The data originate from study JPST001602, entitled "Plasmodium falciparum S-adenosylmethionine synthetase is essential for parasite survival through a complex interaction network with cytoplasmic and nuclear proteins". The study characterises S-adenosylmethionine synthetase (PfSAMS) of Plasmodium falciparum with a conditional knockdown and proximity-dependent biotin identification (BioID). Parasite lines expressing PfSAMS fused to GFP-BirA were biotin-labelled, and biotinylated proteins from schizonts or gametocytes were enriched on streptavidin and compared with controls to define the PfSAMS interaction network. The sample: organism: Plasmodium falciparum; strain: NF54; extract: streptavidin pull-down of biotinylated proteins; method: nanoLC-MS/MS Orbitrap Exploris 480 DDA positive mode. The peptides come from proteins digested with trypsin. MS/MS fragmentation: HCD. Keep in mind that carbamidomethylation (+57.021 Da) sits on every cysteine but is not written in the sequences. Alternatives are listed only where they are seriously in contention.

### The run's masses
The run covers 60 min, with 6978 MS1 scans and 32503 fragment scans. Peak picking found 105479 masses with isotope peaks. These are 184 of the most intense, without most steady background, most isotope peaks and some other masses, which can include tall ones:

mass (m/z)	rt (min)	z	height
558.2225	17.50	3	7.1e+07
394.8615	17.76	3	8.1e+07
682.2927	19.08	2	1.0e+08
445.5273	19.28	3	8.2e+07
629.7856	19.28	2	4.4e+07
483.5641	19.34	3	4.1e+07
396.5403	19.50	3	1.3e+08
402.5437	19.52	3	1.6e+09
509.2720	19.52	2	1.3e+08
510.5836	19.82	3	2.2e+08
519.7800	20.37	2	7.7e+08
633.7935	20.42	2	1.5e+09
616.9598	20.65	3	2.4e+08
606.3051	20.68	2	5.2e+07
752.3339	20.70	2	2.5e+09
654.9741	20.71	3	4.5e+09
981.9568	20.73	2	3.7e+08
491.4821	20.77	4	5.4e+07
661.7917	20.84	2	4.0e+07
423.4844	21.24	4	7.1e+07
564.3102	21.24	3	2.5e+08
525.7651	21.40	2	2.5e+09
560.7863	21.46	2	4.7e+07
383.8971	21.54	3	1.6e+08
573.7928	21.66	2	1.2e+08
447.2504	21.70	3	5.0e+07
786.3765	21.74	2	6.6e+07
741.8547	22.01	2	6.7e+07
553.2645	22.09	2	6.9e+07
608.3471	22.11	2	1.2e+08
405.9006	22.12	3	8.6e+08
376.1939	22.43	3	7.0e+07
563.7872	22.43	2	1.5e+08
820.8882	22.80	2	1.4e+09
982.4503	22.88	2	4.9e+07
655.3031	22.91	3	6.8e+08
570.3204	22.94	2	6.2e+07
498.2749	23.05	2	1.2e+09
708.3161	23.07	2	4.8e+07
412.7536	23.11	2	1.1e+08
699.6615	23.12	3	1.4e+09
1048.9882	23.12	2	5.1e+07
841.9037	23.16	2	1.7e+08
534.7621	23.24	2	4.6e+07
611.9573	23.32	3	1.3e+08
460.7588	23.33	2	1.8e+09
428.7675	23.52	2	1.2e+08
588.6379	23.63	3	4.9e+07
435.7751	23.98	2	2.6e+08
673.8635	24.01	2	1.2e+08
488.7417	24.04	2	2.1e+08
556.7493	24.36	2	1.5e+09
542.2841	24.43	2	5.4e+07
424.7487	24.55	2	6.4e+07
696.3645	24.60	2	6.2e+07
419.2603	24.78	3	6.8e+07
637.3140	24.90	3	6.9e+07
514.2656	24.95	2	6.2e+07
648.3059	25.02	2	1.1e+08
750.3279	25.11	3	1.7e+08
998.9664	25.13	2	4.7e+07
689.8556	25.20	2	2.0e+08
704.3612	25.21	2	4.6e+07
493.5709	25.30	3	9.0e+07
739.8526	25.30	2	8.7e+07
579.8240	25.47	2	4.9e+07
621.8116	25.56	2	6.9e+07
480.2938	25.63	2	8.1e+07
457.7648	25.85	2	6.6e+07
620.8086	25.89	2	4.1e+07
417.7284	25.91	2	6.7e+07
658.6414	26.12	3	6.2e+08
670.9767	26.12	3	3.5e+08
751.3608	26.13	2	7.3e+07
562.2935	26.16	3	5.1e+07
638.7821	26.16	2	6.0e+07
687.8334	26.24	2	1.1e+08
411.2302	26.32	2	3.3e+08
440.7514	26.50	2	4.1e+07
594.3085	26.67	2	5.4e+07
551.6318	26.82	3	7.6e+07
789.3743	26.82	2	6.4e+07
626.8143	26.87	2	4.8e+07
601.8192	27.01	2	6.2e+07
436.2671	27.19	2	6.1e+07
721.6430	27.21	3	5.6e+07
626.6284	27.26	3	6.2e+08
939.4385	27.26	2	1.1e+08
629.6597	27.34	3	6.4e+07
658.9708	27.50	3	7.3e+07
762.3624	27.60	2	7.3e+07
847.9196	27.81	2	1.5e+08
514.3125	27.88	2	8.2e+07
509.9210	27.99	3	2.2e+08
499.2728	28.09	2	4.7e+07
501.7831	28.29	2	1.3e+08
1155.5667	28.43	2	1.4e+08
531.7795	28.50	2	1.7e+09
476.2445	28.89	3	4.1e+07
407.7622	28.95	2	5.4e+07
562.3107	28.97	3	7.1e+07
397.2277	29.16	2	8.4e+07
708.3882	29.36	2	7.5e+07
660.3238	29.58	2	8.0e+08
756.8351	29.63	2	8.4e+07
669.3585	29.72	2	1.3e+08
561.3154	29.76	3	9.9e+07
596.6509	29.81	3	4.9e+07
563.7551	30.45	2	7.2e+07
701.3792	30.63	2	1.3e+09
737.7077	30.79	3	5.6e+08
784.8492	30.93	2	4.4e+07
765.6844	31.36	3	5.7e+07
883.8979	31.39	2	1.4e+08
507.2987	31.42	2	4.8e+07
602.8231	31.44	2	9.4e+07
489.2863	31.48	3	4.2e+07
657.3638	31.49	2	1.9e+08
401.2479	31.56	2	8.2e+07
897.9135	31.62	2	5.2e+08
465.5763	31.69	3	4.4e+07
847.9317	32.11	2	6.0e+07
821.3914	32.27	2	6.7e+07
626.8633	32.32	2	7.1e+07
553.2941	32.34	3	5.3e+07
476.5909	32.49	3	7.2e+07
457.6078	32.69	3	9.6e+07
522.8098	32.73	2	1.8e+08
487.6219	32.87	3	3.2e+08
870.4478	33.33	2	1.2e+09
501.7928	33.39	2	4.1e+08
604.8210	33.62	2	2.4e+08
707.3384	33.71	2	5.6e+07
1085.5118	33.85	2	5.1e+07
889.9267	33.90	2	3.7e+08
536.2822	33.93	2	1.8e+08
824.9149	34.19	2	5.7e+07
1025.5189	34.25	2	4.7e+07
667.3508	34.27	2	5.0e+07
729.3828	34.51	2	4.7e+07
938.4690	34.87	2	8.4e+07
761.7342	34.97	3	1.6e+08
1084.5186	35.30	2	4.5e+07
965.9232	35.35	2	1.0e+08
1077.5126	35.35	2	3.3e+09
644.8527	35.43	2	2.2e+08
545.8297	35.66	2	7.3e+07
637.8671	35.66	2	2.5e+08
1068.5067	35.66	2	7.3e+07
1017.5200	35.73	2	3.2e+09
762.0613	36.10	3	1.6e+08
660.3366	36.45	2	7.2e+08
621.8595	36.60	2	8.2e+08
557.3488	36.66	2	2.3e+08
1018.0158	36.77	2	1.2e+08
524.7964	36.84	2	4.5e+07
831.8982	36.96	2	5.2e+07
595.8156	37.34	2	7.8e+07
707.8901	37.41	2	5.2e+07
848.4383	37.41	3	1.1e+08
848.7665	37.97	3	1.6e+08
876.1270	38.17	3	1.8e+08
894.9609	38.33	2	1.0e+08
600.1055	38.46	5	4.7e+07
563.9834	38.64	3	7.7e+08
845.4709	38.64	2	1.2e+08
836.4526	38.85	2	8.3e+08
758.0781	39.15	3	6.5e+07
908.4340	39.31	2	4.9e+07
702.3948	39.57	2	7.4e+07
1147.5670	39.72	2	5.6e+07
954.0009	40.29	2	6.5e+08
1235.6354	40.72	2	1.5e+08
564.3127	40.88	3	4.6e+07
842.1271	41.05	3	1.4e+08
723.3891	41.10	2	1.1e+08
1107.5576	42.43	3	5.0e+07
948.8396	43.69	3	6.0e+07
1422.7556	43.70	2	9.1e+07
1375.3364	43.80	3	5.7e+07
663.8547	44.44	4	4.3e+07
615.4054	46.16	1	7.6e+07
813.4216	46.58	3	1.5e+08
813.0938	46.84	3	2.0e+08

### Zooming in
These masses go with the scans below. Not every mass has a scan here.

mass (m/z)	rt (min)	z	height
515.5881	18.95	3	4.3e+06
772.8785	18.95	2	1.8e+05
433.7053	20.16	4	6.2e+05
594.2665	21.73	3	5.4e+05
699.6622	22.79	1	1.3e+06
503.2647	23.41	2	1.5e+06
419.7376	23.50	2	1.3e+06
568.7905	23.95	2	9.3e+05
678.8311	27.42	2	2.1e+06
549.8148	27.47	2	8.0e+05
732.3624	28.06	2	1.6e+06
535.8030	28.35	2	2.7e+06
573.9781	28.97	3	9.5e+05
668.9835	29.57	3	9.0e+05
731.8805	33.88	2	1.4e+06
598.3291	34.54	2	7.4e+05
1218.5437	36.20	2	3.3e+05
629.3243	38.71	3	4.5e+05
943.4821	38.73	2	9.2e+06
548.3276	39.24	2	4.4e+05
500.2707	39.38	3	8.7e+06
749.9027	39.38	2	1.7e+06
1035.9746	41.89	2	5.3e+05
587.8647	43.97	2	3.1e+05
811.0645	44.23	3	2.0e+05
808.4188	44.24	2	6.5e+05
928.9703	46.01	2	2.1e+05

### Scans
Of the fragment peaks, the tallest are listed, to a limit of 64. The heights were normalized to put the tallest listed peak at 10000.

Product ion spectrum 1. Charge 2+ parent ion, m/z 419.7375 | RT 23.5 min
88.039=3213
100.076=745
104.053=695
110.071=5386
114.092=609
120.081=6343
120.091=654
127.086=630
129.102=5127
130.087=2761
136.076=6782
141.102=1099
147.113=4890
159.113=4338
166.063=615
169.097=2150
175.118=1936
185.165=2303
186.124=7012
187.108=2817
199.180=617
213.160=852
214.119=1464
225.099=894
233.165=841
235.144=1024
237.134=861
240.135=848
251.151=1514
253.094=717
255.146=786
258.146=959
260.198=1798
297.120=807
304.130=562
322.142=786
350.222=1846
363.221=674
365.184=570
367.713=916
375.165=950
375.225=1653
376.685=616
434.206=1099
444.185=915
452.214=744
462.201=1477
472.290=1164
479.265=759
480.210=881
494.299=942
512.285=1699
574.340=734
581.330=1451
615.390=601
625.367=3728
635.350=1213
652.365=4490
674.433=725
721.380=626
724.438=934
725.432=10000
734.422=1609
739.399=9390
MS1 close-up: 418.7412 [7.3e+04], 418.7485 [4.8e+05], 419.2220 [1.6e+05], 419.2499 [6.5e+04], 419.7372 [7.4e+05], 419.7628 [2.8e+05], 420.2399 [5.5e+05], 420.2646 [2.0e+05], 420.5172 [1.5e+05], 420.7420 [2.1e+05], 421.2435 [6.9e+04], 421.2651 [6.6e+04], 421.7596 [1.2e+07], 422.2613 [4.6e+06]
Match: VSASSFIK
Assignment confidence: 99%
Interpreted peaks: F immonium at 120.081, y1-H2O at 129.102, y1-NH3 at 130.087, y1 at 147.113, a2 at 159.113, b2-H2O at 169.097, b2 at 187.108, b3-H2O at 240.135, b3 at 258.146, y2 at 260.198, int SSF-H2O at 304.130, int SSF at 322.142, y4 at 494.299, y5 at 581.330, y6 at 652.365, y7 at 739.399

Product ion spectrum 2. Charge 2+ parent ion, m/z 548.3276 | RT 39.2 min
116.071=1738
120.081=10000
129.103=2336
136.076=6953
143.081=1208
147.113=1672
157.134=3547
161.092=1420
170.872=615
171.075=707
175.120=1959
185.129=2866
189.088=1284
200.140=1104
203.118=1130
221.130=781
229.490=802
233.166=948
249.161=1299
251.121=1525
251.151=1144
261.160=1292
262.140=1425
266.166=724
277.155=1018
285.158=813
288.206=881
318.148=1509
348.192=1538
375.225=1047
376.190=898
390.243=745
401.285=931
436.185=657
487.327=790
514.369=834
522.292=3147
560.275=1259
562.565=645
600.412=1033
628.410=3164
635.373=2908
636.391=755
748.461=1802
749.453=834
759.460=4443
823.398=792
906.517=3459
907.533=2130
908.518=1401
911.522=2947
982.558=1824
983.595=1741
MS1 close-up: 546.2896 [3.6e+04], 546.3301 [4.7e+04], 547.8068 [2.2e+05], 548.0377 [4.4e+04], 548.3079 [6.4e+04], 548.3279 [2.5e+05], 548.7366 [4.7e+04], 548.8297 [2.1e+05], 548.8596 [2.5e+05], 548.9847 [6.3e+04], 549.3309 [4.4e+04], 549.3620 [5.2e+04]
Match: IAYLIFLDK
Assignment confidence: 99%
Interpreted peaks: F immonium at 120.081, y1-H2O at 129.103, Y immonium at 136.076, y1 at 147.113, a2 at 157.134, b2 at 185.129, int IF-CO at 233.166, int YL-CO at 249.161, int IF at 261.160, y2 at 262.140, int YL at 277.155, b3 at 348.192, y3 at 375.225, int LIFL at 487.327, y4 at 522.292, y5 at 635.373, y6 at 748.461, y7 at 911.522, y8 at 982.558
Looks chimeric with: STFMNLLLR (2+), giving y1 at 175.120, b2 at 189.088, y2 at 288.206, y3 at 401.285, y4 at 514.369, y5 at 628.410, y6 at 759.460

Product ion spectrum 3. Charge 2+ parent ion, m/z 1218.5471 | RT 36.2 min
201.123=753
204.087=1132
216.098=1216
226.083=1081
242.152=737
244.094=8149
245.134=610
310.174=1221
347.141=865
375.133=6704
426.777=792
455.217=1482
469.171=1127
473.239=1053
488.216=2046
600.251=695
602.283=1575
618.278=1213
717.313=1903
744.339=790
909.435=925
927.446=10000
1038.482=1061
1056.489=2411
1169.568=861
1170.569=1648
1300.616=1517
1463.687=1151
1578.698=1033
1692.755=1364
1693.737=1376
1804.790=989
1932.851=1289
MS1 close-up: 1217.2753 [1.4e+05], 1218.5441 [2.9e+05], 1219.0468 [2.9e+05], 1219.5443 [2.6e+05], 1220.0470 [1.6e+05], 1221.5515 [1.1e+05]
Match: NEMIQQNDYMLEPLDEYYK
Assignment confidence: 99%
Interpreted peaks: a2 at 216.098, b2-H2O at 226.083, int IQ at 242.152, b2 at 244.094, int MI at 245.134, y2 at 310.174, a3 at 347.141, b3 at 375.133, int EPLD at 455.217, y3 at 473.239, b4 at 488.216, y4 at 602.283, int PLDEY at 618.278, y5 at 717.313, b6 at 744.339, y7-H2O at 909.435, y7 at 927.446, y8-H2O at 1038.482, y8 at 1056.489, y9 at 1169.568, y10 at 1300.616, y11 at 1463.687, y12 at 1578.698, y13 at 1692.755

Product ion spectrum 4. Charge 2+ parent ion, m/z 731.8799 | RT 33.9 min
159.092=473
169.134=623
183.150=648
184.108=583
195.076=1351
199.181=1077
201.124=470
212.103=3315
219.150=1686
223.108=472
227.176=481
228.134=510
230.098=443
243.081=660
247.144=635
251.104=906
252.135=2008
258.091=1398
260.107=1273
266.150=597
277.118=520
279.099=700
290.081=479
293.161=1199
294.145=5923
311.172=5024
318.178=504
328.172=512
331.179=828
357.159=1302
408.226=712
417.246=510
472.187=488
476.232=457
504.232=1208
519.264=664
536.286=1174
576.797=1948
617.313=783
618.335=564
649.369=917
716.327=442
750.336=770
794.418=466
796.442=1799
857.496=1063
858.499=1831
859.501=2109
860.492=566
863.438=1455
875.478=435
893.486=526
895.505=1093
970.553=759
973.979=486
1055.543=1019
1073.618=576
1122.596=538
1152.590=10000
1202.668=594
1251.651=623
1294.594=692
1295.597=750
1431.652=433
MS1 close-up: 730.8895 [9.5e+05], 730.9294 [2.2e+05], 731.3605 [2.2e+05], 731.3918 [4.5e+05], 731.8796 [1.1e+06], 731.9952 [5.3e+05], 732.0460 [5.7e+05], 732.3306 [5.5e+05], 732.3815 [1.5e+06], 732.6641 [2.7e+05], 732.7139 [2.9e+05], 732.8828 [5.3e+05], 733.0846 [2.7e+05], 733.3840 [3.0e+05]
Match: NPVPCVFIQGGFK
Assignment confidence: 99%
Interpreted peaks: a2 at 184.108, b2-NH3 at 195.076, b2 at 212.103, int VF-CO at 219.150, int PC-CO at 230.098, int VF at 247.144, int PC at 258.091, int CV at 260.107, b3-H2O at 293.161, b3-NH3 at 294.145, b3 at 311.172, int VPC at 357.159, b4 at 408.226, int PCVF at 504.232, y5-NH3 at 519.264, y5 at 536.286, y10²⁺ at 576.797, int PCVFI at 617.313, y6 at 649.369, y7 at 796.442, y8 at 895.505, b9 at 1055.543, y10 at 1152.590, y11 at 1251.651

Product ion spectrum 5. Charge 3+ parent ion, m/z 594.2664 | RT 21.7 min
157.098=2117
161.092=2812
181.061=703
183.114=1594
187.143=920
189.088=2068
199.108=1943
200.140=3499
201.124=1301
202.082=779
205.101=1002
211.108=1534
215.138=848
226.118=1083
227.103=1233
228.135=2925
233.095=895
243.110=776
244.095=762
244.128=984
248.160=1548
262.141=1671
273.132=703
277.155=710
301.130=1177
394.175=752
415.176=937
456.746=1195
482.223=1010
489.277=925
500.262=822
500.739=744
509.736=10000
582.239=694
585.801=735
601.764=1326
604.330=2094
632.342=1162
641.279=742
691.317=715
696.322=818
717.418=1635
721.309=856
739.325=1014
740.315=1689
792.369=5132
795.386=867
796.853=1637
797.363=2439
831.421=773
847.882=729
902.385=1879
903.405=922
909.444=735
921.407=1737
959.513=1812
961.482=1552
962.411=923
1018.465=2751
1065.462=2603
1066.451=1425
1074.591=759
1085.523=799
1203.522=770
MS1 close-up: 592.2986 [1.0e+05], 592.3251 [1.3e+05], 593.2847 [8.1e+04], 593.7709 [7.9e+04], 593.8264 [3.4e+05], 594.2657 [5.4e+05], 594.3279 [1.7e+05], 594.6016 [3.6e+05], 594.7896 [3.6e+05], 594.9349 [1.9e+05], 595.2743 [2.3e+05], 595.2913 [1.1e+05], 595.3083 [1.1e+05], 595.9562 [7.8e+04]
Match: STLNYHYYEQGYDK
Assignment confidence: 99%
Interpreted peaks: a2 at 161.092, b2 at 189.088, y2-H2O at 244.128, y2 at 262.141, int NYH at 415.176, y4 at 482.223, y9²⁺ at 601.764, b10-H2O²⁺ at 641.279, y6-H2O at 721.309, y6 at 739.325, y11²⁺ at 740.315, y12²⁺ at 796.853, y7 at 902.385, y8 at 1065.462

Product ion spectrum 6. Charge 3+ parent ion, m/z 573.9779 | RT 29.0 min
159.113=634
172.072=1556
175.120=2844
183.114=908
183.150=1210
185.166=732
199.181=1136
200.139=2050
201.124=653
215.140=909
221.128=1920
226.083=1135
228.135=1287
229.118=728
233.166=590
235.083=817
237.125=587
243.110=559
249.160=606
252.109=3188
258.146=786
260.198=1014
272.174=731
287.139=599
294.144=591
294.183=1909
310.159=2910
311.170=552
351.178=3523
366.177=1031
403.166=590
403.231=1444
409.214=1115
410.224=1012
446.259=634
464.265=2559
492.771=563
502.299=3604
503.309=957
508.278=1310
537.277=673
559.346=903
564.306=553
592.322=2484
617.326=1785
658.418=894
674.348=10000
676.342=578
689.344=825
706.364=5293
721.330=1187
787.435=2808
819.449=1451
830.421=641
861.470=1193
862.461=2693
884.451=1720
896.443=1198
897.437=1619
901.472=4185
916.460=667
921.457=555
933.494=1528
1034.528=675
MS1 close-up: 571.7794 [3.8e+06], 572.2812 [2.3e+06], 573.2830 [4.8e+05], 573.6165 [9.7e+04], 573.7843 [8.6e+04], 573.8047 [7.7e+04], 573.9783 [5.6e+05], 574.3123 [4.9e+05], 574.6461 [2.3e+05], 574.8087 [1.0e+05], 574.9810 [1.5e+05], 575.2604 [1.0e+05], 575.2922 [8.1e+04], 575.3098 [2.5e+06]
Match: NHVIQNLNIGDVVER
Assignment confidence: 99%
Interpreted peaks: y1 at 175.120, int NL-CO at 200.139, int VE-CO at 201.124, int NL at 228.135, int VE at 229.118, b2-NH3 at 235.083, int QN at 243.110, b2 at 252.109, y2-NH3 at 287.139, b3 at 351.178, y3 at 403.231, b7²⁺ at 410.224, b4 at 464.265, y4 at 502.299, b5 at 592.322, y5 at 617.326, y6 at 674.348, b6-NH3 at 689.344, b6 at 706.364, y7 at 787.435, b7 at 819.449, y8-NH3 at 884.451, y8 at 901.472, b8-NH3 at 916.460, b8 at 933.494

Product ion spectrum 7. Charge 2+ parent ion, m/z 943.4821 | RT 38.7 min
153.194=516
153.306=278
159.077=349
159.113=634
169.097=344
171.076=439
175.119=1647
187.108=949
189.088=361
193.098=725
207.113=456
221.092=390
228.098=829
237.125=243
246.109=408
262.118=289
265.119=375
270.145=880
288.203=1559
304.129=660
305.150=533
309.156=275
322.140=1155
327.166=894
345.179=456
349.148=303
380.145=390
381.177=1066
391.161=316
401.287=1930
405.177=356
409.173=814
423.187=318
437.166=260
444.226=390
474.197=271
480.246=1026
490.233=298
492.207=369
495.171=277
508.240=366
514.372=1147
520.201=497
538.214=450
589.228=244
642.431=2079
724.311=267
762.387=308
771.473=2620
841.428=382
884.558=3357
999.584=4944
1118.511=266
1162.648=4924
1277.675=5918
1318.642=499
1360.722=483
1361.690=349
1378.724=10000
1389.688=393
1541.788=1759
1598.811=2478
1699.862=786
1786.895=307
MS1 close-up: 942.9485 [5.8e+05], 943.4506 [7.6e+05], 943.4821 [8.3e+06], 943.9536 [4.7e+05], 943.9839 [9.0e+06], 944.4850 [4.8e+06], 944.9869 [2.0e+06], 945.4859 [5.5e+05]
Match: VSTGYTDYDLEQIILR
Assignment confidence: 99%
Interpreted peaks: int TG at 159.077, a2 at 159.113, b2-H2O at 169.097, int ST-H2O at 171.076, y1 at 175.119, b2 at 187.108, int ST at 189.088, int GY-CO at 193.098, int GY at 221.092, int STG-H2O at 228.098, int YT-CO at 237.125, int STG at 246.109, int YT at 265.119, b3-H2O at 270.145, y2 at 288.203, int TGY-H2O at 304.129, int TGY at 322.140, b4-H2O at 327.166, b4 at 345.179, int YTD at 380.145, y3 at 401.287, int STGY at 409.173, int TGYT at 423.187, int GYTD at 437.166, a5 at 480.246, b5-H2O at 490.233, int TDYD at 495.171, b5 at 508.240, y4 at 514.372, y5 at 642.431, b7 at 724.311, y12-H2O²⁺ at 762.387, y6 at 771.473, y14-H2O²⁺ at 841.428, y7 at 884.558, y8 at 999.584, y9 at 1162.648, y10 at 1277.675, y11-H2O at 1360.722, y11-NH3 at 1361.690, y11 at 1378.724, y12 at 1541.788, y13 at 1598.811, y14 at 1699.862, y15 at 1786.895

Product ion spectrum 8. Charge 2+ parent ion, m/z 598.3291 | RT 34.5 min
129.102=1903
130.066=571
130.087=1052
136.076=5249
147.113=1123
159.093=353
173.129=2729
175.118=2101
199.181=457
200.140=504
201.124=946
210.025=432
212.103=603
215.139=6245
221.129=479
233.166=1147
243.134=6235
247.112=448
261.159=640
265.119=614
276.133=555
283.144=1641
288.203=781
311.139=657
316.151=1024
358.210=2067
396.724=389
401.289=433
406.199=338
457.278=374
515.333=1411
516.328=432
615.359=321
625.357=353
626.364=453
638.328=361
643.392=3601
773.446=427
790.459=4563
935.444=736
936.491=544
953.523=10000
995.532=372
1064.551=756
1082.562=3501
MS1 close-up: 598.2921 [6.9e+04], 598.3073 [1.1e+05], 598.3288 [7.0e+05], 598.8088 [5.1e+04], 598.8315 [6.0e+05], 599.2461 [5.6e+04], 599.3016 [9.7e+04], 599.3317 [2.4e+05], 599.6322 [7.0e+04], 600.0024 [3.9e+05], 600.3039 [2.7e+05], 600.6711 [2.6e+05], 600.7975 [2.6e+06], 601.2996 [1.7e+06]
Match: IEYFQNLLR
Assignment confidence: 99%
Interpreted peaks: Y immonium at 136.076, y1 at 175.118, a2 at 215.139, b2 at 243.134, int FQ at 276.133, int YF-CO at 283.144, y2 at 288.203, int YF at 311.139, y3 at 401.289, b3 at 406.199, y4 at 515.333, y5-NH3 at 626.364, y5 at 643.392, y6 at 790.459, y7-NH3 at 936.491, y7 at 953.523, y8-H2O at 1064.551, y8 at 1082.562

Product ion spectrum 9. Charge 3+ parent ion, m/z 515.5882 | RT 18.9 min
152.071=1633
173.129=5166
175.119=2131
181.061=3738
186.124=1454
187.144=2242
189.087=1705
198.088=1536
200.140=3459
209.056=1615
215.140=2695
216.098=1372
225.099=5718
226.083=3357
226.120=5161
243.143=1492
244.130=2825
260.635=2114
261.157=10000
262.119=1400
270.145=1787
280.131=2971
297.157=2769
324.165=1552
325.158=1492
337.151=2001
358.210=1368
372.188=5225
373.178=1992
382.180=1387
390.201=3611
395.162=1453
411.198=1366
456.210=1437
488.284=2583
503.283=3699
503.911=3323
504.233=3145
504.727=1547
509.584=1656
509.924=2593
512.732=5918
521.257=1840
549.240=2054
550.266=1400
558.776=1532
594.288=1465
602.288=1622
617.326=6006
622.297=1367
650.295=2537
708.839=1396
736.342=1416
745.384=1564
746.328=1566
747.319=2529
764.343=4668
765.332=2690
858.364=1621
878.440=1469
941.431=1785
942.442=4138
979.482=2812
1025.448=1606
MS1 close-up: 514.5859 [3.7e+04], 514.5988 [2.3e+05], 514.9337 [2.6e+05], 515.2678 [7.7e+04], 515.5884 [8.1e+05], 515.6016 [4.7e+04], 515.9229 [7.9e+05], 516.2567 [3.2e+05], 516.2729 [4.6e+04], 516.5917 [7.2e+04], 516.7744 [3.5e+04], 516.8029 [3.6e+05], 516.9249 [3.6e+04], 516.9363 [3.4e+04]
Match: QNVSHTNFNIENK
Assignment confidence: 99%
Interpreted peaks: int TN-H2O at 198.088, int TN at 216.098, b2-H2O at 225.099, b2-NH3 at 226.083, y4-H2O²⁺ at 243.143, y2-NH3 at 244.130, y2 at 261.157, int NF at 262.119, b3-H2O at 324.165, b6-H2O²⁺ at 325.158, y3-H2O at 372.188, y3-NH3 at 373.178, b7-H2O²⁺ at 382.180, y3 at 390.201, b4-H2O at 411.198, b8-NH3²⁺ at 456.210, y4 at 503.283, precursor-H2O³⁺ at 509.584, b9-H2O²⁺ at 512.732, b5-NH3 at 549.240, y9-NH3²⁺ at 550.266, y9²⁺ at 558.776, y10²⁺ at 602.288, y5 at 617.326, b6-NH3 at 650.295, y12²⁺ at 708.839, b7-NH3 at 764.343, y7 at 878.440, y8 at 979.482, b9-NH3 at 1025.448

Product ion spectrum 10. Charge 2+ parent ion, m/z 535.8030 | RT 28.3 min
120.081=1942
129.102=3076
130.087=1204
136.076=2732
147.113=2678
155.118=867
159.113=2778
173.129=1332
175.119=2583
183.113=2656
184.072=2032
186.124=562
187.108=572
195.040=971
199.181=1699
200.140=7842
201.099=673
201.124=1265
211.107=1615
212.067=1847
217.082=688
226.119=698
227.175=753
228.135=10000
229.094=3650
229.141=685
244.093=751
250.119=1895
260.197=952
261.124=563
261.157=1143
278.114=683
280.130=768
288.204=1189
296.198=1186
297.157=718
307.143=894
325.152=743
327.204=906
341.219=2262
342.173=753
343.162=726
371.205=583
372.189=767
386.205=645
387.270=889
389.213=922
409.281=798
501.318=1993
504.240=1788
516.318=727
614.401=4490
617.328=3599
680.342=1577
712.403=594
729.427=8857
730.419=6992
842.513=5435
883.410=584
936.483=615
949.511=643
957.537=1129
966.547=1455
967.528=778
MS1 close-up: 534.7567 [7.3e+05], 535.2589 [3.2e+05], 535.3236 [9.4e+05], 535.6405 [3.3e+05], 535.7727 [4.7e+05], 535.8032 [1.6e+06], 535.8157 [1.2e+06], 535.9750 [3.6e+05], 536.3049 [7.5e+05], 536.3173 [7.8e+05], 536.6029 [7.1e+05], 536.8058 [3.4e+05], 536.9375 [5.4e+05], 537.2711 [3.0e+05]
Match: NNLDLNVIR
Assignment confidence: 99%
Interpreted peaks: y1 at 175.119, a2 at 201.099, b2-NH3 at 212.067, b2 at 229.094, y2 at 288.204, b3-NH3 at 325.152, int LNV at 327.204, int NLD at 343.162, y3 at 387.270, y4 at 501.318, y5 at 614.401, y6-NH3 at 712.403, y6 at 729.427, y7 at 842.513
Looks chimeric with: LNILLDQNK (2+), giving y1 at 147.113, b2 at 228.135, y2 at 261.157, b3 at 341.219, y3 at 389.213, y4 at 504.240, y5 at 617.328, y8 at 957.537

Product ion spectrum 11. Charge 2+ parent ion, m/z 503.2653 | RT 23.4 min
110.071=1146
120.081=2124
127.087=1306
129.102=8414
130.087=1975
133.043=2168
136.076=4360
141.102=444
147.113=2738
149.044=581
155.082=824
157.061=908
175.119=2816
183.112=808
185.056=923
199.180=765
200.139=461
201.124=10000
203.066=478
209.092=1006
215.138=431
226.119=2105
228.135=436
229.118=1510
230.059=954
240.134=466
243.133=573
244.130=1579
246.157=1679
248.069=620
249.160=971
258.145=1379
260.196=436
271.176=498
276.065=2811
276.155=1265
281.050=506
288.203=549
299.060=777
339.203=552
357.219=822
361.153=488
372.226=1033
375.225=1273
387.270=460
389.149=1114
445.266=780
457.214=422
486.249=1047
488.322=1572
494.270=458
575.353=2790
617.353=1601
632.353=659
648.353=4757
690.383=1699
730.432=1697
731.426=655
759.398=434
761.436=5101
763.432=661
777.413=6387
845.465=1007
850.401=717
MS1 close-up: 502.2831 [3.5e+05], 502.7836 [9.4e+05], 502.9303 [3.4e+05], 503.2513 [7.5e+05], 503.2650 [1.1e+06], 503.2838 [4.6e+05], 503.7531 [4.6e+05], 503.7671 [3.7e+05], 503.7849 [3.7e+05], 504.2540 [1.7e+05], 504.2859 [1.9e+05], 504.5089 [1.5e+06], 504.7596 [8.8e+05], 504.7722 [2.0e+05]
Match: DLSDSTVLR
Assignment confidence: 99%
Interpreted peaks: y1 at 175.119, a2 at 201.124, b2 at 229.118, y2-NH3 at 271.176, y2 at 288.203, y3 at 387.270, y4 at 488.322, y5 at 575.353, y6 at 690.383, y7-H2O at 759.398, y7 at 777.413

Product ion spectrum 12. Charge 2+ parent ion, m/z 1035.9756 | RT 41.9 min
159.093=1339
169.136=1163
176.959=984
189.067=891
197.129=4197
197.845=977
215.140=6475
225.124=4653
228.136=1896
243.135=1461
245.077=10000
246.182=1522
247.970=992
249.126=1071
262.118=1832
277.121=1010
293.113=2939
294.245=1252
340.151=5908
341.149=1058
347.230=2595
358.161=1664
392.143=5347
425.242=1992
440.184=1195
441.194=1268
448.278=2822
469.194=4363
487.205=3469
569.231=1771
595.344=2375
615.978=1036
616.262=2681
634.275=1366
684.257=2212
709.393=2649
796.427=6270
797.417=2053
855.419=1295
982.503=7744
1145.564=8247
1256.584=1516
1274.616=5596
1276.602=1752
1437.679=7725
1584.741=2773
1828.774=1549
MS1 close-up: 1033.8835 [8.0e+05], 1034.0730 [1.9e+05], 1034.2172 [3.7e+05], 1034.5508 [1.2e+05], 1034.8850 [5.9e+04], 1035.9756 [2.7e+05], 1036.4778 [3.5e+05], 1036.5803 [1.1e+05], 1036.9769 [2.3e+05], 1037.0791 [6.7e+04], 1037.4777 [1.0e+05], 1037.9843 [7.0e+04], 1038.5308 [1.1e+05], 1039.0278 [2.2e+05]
Match: EIDEFYEYWSNFTTVK
Assignment confidence: 99%
Interpreted peaks: W immonium at 159.093, a2 at 215.140, b2-H2O at 225.124, b2 at 243.135, int DE at 245.077, y2 at 246.182, int FT at 249.126, int NF at 262.118, int EF at 277.121, int YE at 293.113, b3-H2O at 340.151, y3 at 347.230, b3 at 358.161, int EFY at 440.184, y4 at 448.278, b4-H2O at 469.194, b4 at 487.205, y5 at 595.344, b5-H2O at 616.262, b5 at 634.275, y6 at 709.393, y7 at 796.427, y8 at 982.503, y9 at 1145.564, y10-H2O at 1256.584, y10 at 1274.616, y11 at 1437.679, y12 at 1584.741

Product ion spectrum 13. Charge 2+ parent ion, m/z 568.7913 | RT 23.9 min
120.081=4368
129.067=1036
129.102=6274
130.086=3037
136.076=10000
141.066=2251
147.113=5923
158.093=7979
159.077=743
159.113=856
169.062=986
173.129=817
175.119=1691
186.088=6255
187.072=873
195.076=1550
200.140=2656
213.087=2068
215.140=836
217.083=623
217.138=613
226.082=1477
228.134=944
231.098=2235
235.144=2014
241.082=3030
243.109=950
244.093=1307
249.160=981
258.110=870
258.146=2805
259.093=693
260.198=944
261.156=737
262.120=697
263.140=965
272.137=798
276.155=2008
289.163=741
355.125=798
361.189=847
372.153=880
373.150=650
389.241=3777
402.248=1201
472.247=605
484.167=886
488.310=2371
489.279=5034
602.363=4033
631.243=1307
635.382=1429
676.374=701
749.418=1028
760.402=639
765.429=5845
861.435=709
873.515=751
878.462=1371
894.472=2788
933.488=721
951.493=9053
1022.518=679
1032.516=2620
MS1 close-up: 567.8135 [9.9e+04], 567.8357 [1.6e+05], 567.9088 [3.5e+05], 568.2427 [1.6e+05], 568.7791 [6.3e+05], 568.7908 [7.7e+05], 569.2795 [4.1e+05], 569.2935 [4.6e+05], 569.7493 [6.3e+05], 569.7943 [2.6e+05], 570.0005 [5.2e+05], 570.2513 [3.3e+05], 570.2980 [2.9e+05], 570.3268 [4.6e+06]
Match: NAGEYLSLNR
Assignment confidence: 99%
Interpreted peaks: int AG at 129.067, Y immonium at 136.076, a2 at 158.093, int GE-CO at 159.077, b2-NH3 at 169.062, y1 at 175.119, b2 at 186.088, int GE at 187.072, int LN-CO at 200.140, b3-NH3 at 226.082, int LN at 228.134, b3 at 243.109, int AGE at 258.110, y2-NH3 at 272.137, y2 at 289.163, b4-NH3 at 355.125, b4 at 372.153, y3 at 402.248, y4 at 489.279, y5 at 602.363, y6 at 765.429, y7 at 894.472, y8-H2O at 933.488, y8 at 951.493
Looks chimeric with: EEENFVLEK (2+), giving y1 at 147.113, b2 at 259.093, y2 at 276.155, y3 at 389.241, y4 at 488.310, y5 at 635.382, y6 at 749.418, y7 at 878.462

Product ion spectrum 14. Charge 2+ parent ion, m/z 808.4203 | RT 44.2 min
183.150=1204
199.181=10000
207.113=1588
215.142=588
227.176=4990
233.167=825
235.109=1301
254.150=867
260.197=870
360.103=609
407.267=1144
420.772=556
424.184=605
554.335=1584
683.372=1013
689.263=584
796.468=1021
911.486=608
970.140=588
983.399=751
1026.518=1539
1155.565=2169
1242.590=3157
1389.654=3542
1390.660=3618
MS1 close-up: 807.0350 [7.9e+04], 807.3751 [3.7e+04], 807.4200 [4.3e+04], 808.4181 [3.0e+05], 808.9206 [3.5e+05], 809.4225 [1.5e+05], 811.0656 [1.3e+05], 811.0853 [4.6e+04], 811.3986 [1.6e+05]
Match: LIFSEDDIEFFIK
Assignment confidence: 99%
Interpreted peaks: a2 at 199.181, int FS-CO at 207.113, b2 at 227.176, int FS at 235.109, y2 at 260.197, int EDD at 360.103, y3 at 407.267, int EFF at 424.184, y4 at 554.335, y5 at 683.372, y6 at 796.468, y7 at 911.486, y8 at 1026.518, y9 at 1155.565, y10 at 1242.590, y11 at 1389.654, y11 isotope at 1390.660

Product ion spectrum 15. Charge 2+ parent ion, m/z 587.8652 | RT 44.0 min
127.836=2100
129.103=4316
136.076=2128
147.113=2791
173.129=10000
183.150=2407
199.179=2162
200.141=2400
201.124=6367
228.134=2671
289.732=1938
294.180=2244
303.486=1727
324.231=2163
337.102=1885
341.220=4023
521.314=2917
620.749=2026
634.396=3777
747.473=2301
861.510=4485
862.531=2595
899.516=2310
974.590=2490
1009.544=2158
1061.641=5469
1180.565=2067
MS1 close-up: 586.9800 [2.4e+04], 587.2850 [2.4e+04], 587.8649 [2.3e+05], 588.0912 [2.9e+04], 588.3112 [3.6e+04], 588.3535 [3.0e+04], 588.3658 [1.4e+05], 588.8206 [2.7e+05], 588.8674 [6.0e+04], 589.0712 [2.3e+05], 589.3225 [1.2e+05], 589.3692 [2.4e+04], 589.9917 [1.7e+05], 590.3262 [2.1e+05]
Match: ISLNLINIFK
Assignment confidence: 99%
Interpreted peaks: y1-H2O at 129.103, y1 at 147.113, a2 at 173.129, int LN-CO at 200.141, b2 at 201.124, int LN at 228.134, y2 at 294.180, int LNL at 341.220, y4 at 521.314, y5 at 634.396, y6 at 747.473, y7 at 861.510, y8 at 974.590, y9 at 1061.641

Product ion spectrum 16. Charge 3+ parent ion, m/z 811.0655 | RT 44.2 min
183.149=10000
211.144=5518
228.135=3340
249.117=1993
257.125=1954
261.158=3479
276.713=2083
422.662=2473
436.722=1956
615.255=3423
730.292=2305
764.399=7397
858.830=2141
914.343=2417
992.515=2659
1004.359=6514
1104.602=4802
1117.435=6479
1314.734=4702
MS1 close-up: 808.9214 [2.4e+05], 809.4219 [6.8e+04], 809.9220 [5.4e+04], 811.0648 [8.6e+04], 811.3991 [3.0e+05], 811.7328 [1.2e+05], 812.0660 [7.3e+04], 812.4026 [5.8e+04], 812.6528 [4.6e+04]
Match: FDTHNNDCIPIINLFLNENK
Assignment confidence: 90%
Interpreted peaks: int IP-CO at 183.149, int IP at 211.144, int IN at 228.135, y2 at 261.158, b7²⁺ at 422.662, b5 at 615.255, y6 at 764.399, b8 at 1004.359, y9 at 1104.602, b9 at 1117.435, y11 at 1314.734

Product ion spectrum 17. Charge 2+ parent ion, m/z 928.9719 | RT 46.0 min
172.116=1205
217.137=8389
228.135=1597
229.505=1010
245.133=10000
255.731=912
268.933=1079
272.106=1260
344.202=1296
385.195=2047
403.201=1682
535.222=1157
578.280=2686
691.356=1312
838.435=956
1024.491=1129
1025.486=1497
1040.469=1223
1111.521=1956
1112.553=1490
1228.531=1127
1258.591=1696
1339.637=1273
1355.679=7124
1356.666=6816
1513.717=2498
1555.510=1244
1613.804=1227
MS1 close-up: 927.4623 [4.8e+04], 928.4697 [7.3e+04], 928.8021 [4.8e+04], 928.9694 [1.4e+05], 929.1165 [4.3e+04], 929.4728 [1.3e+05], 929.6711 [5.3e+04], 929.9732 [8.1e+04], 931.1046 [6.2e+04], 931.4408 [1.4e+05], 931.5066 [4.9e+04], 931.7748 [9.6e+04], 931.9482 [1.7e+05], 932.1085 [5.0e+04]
Match: MLVSAPFSWFLSNETK
Assignment confidence: 99%
Interpreted peaks: a2 at 217.137, b2 at 245.133, b3 at 344.202, y5 at 578.280, y6 at 691.356, y7 at 838.435, y8 at 1024.491, y9 at 1111.521, y10 at 1258.591, y11 at 1355.679, y13 at 1513.717

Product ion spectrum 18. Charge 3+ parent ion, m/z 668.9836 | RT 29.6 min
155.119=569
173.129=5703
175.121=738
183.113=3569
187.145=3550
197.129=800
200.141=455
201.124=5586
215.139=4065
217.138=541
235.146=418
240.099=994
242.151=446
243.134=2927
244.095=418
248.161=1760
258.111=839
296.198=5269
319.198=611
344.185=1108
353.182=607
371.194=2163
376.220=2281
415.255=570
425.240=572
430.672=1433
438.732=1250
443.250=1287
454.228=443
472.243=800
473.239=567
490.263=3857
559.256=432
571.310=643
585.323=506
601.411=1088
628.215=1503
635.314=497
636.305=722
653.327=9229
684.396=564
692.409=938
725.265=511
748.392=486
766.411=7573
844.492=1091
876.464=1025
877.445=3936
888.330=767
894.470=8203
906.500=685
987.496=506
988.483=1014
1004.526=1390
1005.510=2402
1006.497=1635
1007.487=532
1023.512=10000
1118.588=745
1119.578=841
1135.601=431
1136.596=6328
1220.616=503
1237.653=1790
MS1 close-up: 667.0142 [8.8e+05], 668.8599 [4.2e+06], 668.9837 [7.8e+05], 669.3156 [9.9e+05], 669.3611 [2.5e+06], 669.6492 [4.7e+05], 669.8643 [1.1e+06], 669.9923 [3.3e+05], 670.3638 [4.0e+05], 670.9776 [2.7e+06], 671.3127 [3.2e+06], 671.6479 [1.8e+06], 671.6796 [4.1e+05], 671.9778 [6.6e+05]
Match: DCTHNPYICNESLIIR
Assignment confidence: 90%
Interpreted peaks: y1 at 175.121, y5 at 601.411, b5 at 628.215, b6 at 725.265, y7 at 844.492, b7 at 888.330, y8-NH3 at 987.496, y8 at 1004.526
Looks chimeric with: VTLEQLYNGATK (2+), giving b2 at 201.124, y2 at 248.161, y3 at 319.198, y4 at 376.220, b4 at 443.250, y5 at 490.263, b5 at 571.310, y6 at 653.327, b6 at 684.396, y7 at 766.411, y8 at 894.470, y9 at 1023.512, y10 at 1136.596, y11 at 1237.653

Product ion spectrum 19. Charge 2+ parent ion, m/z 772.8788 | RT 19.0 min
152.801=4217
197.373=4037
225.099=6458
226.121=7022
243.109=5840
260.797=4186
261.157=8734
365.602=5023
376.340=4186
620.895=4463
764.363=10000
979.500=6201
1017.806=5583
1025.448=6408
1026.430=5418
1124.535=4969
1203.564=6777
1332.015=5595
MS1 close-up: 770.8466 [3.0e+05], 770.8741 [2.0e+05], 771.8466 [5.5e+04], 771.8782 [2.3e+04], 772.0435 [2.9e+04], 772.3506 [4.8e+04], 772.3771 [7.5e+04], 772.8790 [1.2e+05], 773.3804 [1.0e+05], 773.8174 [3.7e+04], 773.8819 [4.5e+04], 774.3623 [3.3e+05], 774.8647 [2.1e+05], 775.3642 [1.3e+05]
Match: QNVSHTNFNIENK
Assignment confidence: 90%
Interpreted peaks: b2-H2O at 225.099, b2 at 243.109, y2 at 261.157, precursor-NH3²⁺ at 764.363, y8 at 979.500, b9-NH3 at 1025.448, y10 at 1203.564

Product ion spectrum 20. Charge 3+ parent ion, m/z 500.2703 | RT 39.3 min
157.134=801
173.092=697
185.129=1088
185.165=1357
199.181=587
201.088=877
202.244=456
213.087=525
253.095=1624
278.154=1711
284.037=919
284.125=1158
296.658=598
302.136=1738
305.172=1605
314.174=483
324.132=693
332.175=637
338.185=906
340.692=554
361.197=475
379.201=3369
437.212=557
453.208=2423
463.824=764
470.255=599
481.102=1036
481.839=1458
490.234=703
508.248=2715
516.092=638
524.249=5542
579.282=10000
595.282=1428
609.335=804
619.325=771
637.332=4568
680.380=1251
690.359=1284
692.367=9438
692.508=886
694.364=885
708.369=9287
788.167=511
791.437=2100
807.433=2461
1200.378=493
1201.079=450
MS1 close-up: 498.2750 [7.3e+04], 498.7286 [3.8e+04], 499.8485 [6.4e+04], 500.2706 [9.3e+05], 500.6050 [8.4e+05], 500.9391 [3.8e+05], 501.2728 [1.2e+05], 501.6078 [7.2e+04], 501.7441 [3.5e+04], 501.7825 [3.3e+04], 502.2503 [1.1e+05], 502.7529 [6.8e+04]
Match: SLHDALAVLAETMK
Assignment confidence: 99%
Interpreted peaks: int AL-CO at 157.134, int AE-CO at 173.092, int AL at 185.129, int AE at 201.088, int HD at 253.095, y2 at 278.154, int AET-H2O at 284.125, int AET at 302.136, int LAE at 314.174, int HDA at 324.132, b3 at 338.185, y3 at 379.201, int LHDA at 437.212, b4 at 453.208, y4-H2O at 490.234, y4 at 508.248, b5 at 524.249, y5 at 579.282, a6 at 609.335, b6-H2O at 619.325, b6 at 637.332, b7-H2O at 690.359, y6 at 692.367, b7 at 708.369, y7 at 791.437, b8 at 807.433

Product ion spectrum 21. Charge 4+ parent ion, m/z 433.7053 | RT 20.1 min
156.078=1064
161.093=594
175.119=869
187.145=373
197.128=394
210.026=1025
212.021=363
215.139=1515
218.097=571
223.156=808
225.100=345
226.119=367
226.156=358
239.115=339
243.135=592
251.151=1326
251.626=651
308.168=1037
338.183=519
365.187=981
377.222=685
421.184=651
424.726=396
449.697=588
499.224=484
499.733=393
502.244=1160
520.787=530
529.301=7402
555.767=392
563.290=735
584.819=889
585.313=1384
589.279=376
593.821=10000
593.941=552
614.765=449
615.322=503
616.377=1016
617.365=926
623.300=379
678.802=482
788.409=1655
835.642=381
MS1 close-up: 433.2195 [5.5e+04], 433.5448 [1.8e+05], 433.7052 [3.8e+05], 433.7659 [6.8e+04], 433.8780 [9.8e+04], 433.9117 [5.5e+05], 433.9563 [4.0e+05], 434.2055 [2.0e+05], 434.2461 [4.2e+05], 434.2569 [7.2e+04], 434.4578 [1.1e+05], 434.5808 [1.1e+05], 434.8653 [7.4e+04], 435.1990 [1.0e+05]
Match: INMQHTNYDIHSMK
Assignment confidence: 60%
Interpreted peaks: y4²⁺ at 251.626, y5²⁺ at 308.168, y3 at 365.187, y4 at 502.244, y10-NH3²⁺ at 614.765, y5 at 615.322, y11-NH3²⁺ at 678.802

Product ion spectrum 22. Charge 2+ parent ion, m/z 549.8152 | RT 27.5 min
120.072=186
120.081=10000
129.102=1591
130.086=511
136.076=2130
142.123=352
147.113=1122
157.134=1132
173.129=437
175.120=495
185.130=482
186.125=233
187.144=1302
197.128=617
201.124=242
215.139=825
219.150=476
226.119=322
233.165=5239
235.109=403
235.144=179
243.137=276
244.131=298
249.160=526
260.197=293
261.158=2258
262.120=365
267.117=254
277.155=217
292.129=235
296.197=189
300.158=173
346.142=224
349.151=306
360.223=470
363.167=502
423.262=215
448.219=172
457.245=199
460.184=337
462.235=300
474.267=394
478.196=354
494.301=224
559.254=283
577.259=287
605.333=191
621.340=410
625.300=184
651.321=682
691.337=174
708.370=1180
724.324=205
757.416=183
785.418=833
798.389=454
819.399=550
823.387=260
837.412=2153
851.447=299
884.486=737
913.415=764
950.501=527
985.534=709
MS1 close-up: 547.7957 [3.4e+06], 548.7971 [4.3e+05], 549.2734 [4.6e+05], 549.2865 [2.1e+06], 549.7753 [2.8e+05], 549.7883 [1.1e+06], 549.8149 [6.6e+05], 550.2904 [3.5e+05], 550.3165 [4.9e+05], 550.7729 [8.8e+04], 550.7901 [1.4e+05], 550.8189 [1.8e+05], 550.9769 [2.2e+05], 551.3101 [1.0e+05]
Match: ITVYQAYIK
Assignment confidence: 99%
Interpreted peaks: y1-H2O at 129.102, y1-NH3 at 130.086, Y immonium at 136.076, y1 at 147.113, a2 at 187.144, b2-H2O at 197.128, b2 at 215.139, y2 at 260.197, b3-H2O at 296.197, int YQA at 363.167, y3 at 423.262, int VYQA at 462.235, y4 at 494.301, b5 at 605.333, y6 at 785.418, y7 at 884.486, y8 at 985.534
Looks chimeric with: FLESFNVNK (2+), giving b2 at 261.158, y3 at 360.223, y4 at 474.267, y5 at 621.340, y6 at 708.370, b7 at 837.412, y8 at 950.501

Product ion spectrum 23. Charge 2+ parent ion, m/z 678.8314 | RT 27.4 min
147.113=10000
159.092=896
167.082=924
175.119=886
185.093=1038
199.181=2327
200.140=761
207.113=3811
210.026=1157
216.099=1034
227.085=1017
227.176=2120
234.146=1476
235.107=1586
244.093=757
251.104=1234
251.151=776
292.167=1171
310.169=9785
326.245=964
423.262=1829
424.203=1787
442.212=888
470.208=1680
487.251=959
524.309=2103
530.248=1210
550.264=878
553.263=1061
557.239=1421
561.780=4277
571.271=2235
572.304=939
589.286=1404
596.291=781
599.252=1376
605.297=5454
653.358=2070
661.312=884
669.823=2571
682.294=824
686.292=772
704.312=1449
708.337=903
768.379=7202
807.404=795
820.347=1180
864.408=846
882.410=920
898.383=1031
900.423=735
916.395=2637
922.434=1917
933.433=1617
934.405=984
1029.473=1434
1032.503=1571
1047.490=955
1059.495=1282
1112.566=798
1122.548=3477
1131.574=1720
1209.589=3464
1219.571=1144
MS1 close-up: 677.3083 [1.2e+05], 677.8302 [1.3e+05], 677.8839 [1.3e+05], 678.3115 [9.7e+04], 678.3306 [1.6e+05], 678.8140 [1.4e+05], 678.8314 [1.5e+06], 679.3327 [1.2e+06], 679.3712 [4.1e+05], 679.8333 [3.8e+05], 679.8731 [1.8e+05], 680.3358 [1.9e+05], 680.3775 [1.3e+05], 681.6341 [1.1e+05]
Match: FSK(+226.08)DETLYK
Assignment confidence: 85%
Interpreted peaks: y1 at 147.113, a2 at 207.113, b2 at 235.107, y2-H2O at 292.167, y3 at 423.262, int SK(+226.08)-H2O at 424.203, int SK(+226.08) at 442.212, int K(+226.08)D at 470.208, y4 at 524.309, y7-NH3²⁺ at 553.263, int SK(+226.08)D at 557.239, y7²⁺ at 561.780, b3-H2O at 571.271, b3 at 589.286, y8-H2O²⁺ at 596.291, int K(+226.08)DE at 599.252, y8²⁺ at 605.297, y5 at 653.358, precursor-H2O²⁺ at 669.823, b4-H2O at 686.292, b4 at 704.312, y6 at 768.379, b6-H2O at 916.395, b6 at 934.405, b7-H2O at 1029.473, b7 at 1047.490, y7 at 1122.548, y8 at 1209.589

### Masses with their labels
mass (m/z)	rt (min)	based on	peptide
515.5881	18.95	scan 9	QNVSHTNFNIENK
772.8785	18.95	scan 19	QNVSHTNFNIENK
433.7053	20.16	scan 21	INMQHTNYDIHSMK (uncertain)
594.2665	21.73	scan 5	STLNYHYYEQGYDK
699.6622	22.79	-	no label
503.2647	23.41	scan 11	DLSDSTVLR
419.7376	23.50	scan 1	VSASSFIK
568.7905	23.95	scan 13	NAGEYLSLNR
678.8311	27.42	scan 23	FSK(+226.08)DETLYK
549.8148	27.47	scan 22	ITVYQAYIK
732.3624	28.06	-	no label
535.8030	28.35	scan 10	NNLDLNVIR
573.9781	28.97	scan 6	NHVIQNLNIGDVVER
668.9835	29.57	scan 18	DCTHNPYICNESLIIR
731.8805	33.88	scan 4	NPVPCVFIQGGFK
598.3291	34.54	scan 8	IEYFQNLLR
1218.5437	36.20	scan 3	NEMIQQNDYMLEPLDEYYK
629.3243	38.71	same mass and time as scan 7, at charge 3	VSTGYTDYDLEQIILR
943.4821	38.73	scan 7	VSTGYTDYDLEQIILR
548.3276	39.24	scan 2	IAYLIFLDK
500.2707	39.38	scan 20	SLHDALAVLAETMK
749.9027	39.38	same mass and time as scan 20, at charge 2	SLHDALAVLAETMK
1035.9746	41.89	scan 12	EIDEFYEYWSNFTTVK
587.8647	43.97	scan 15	ISLNLINIFK
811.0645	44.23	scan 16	FDTHNNDCIPIINLFLNENK
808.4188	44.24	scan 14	LIFSEDDIEFFIK
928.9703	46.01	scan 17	MLVSAPFSWFLSNETK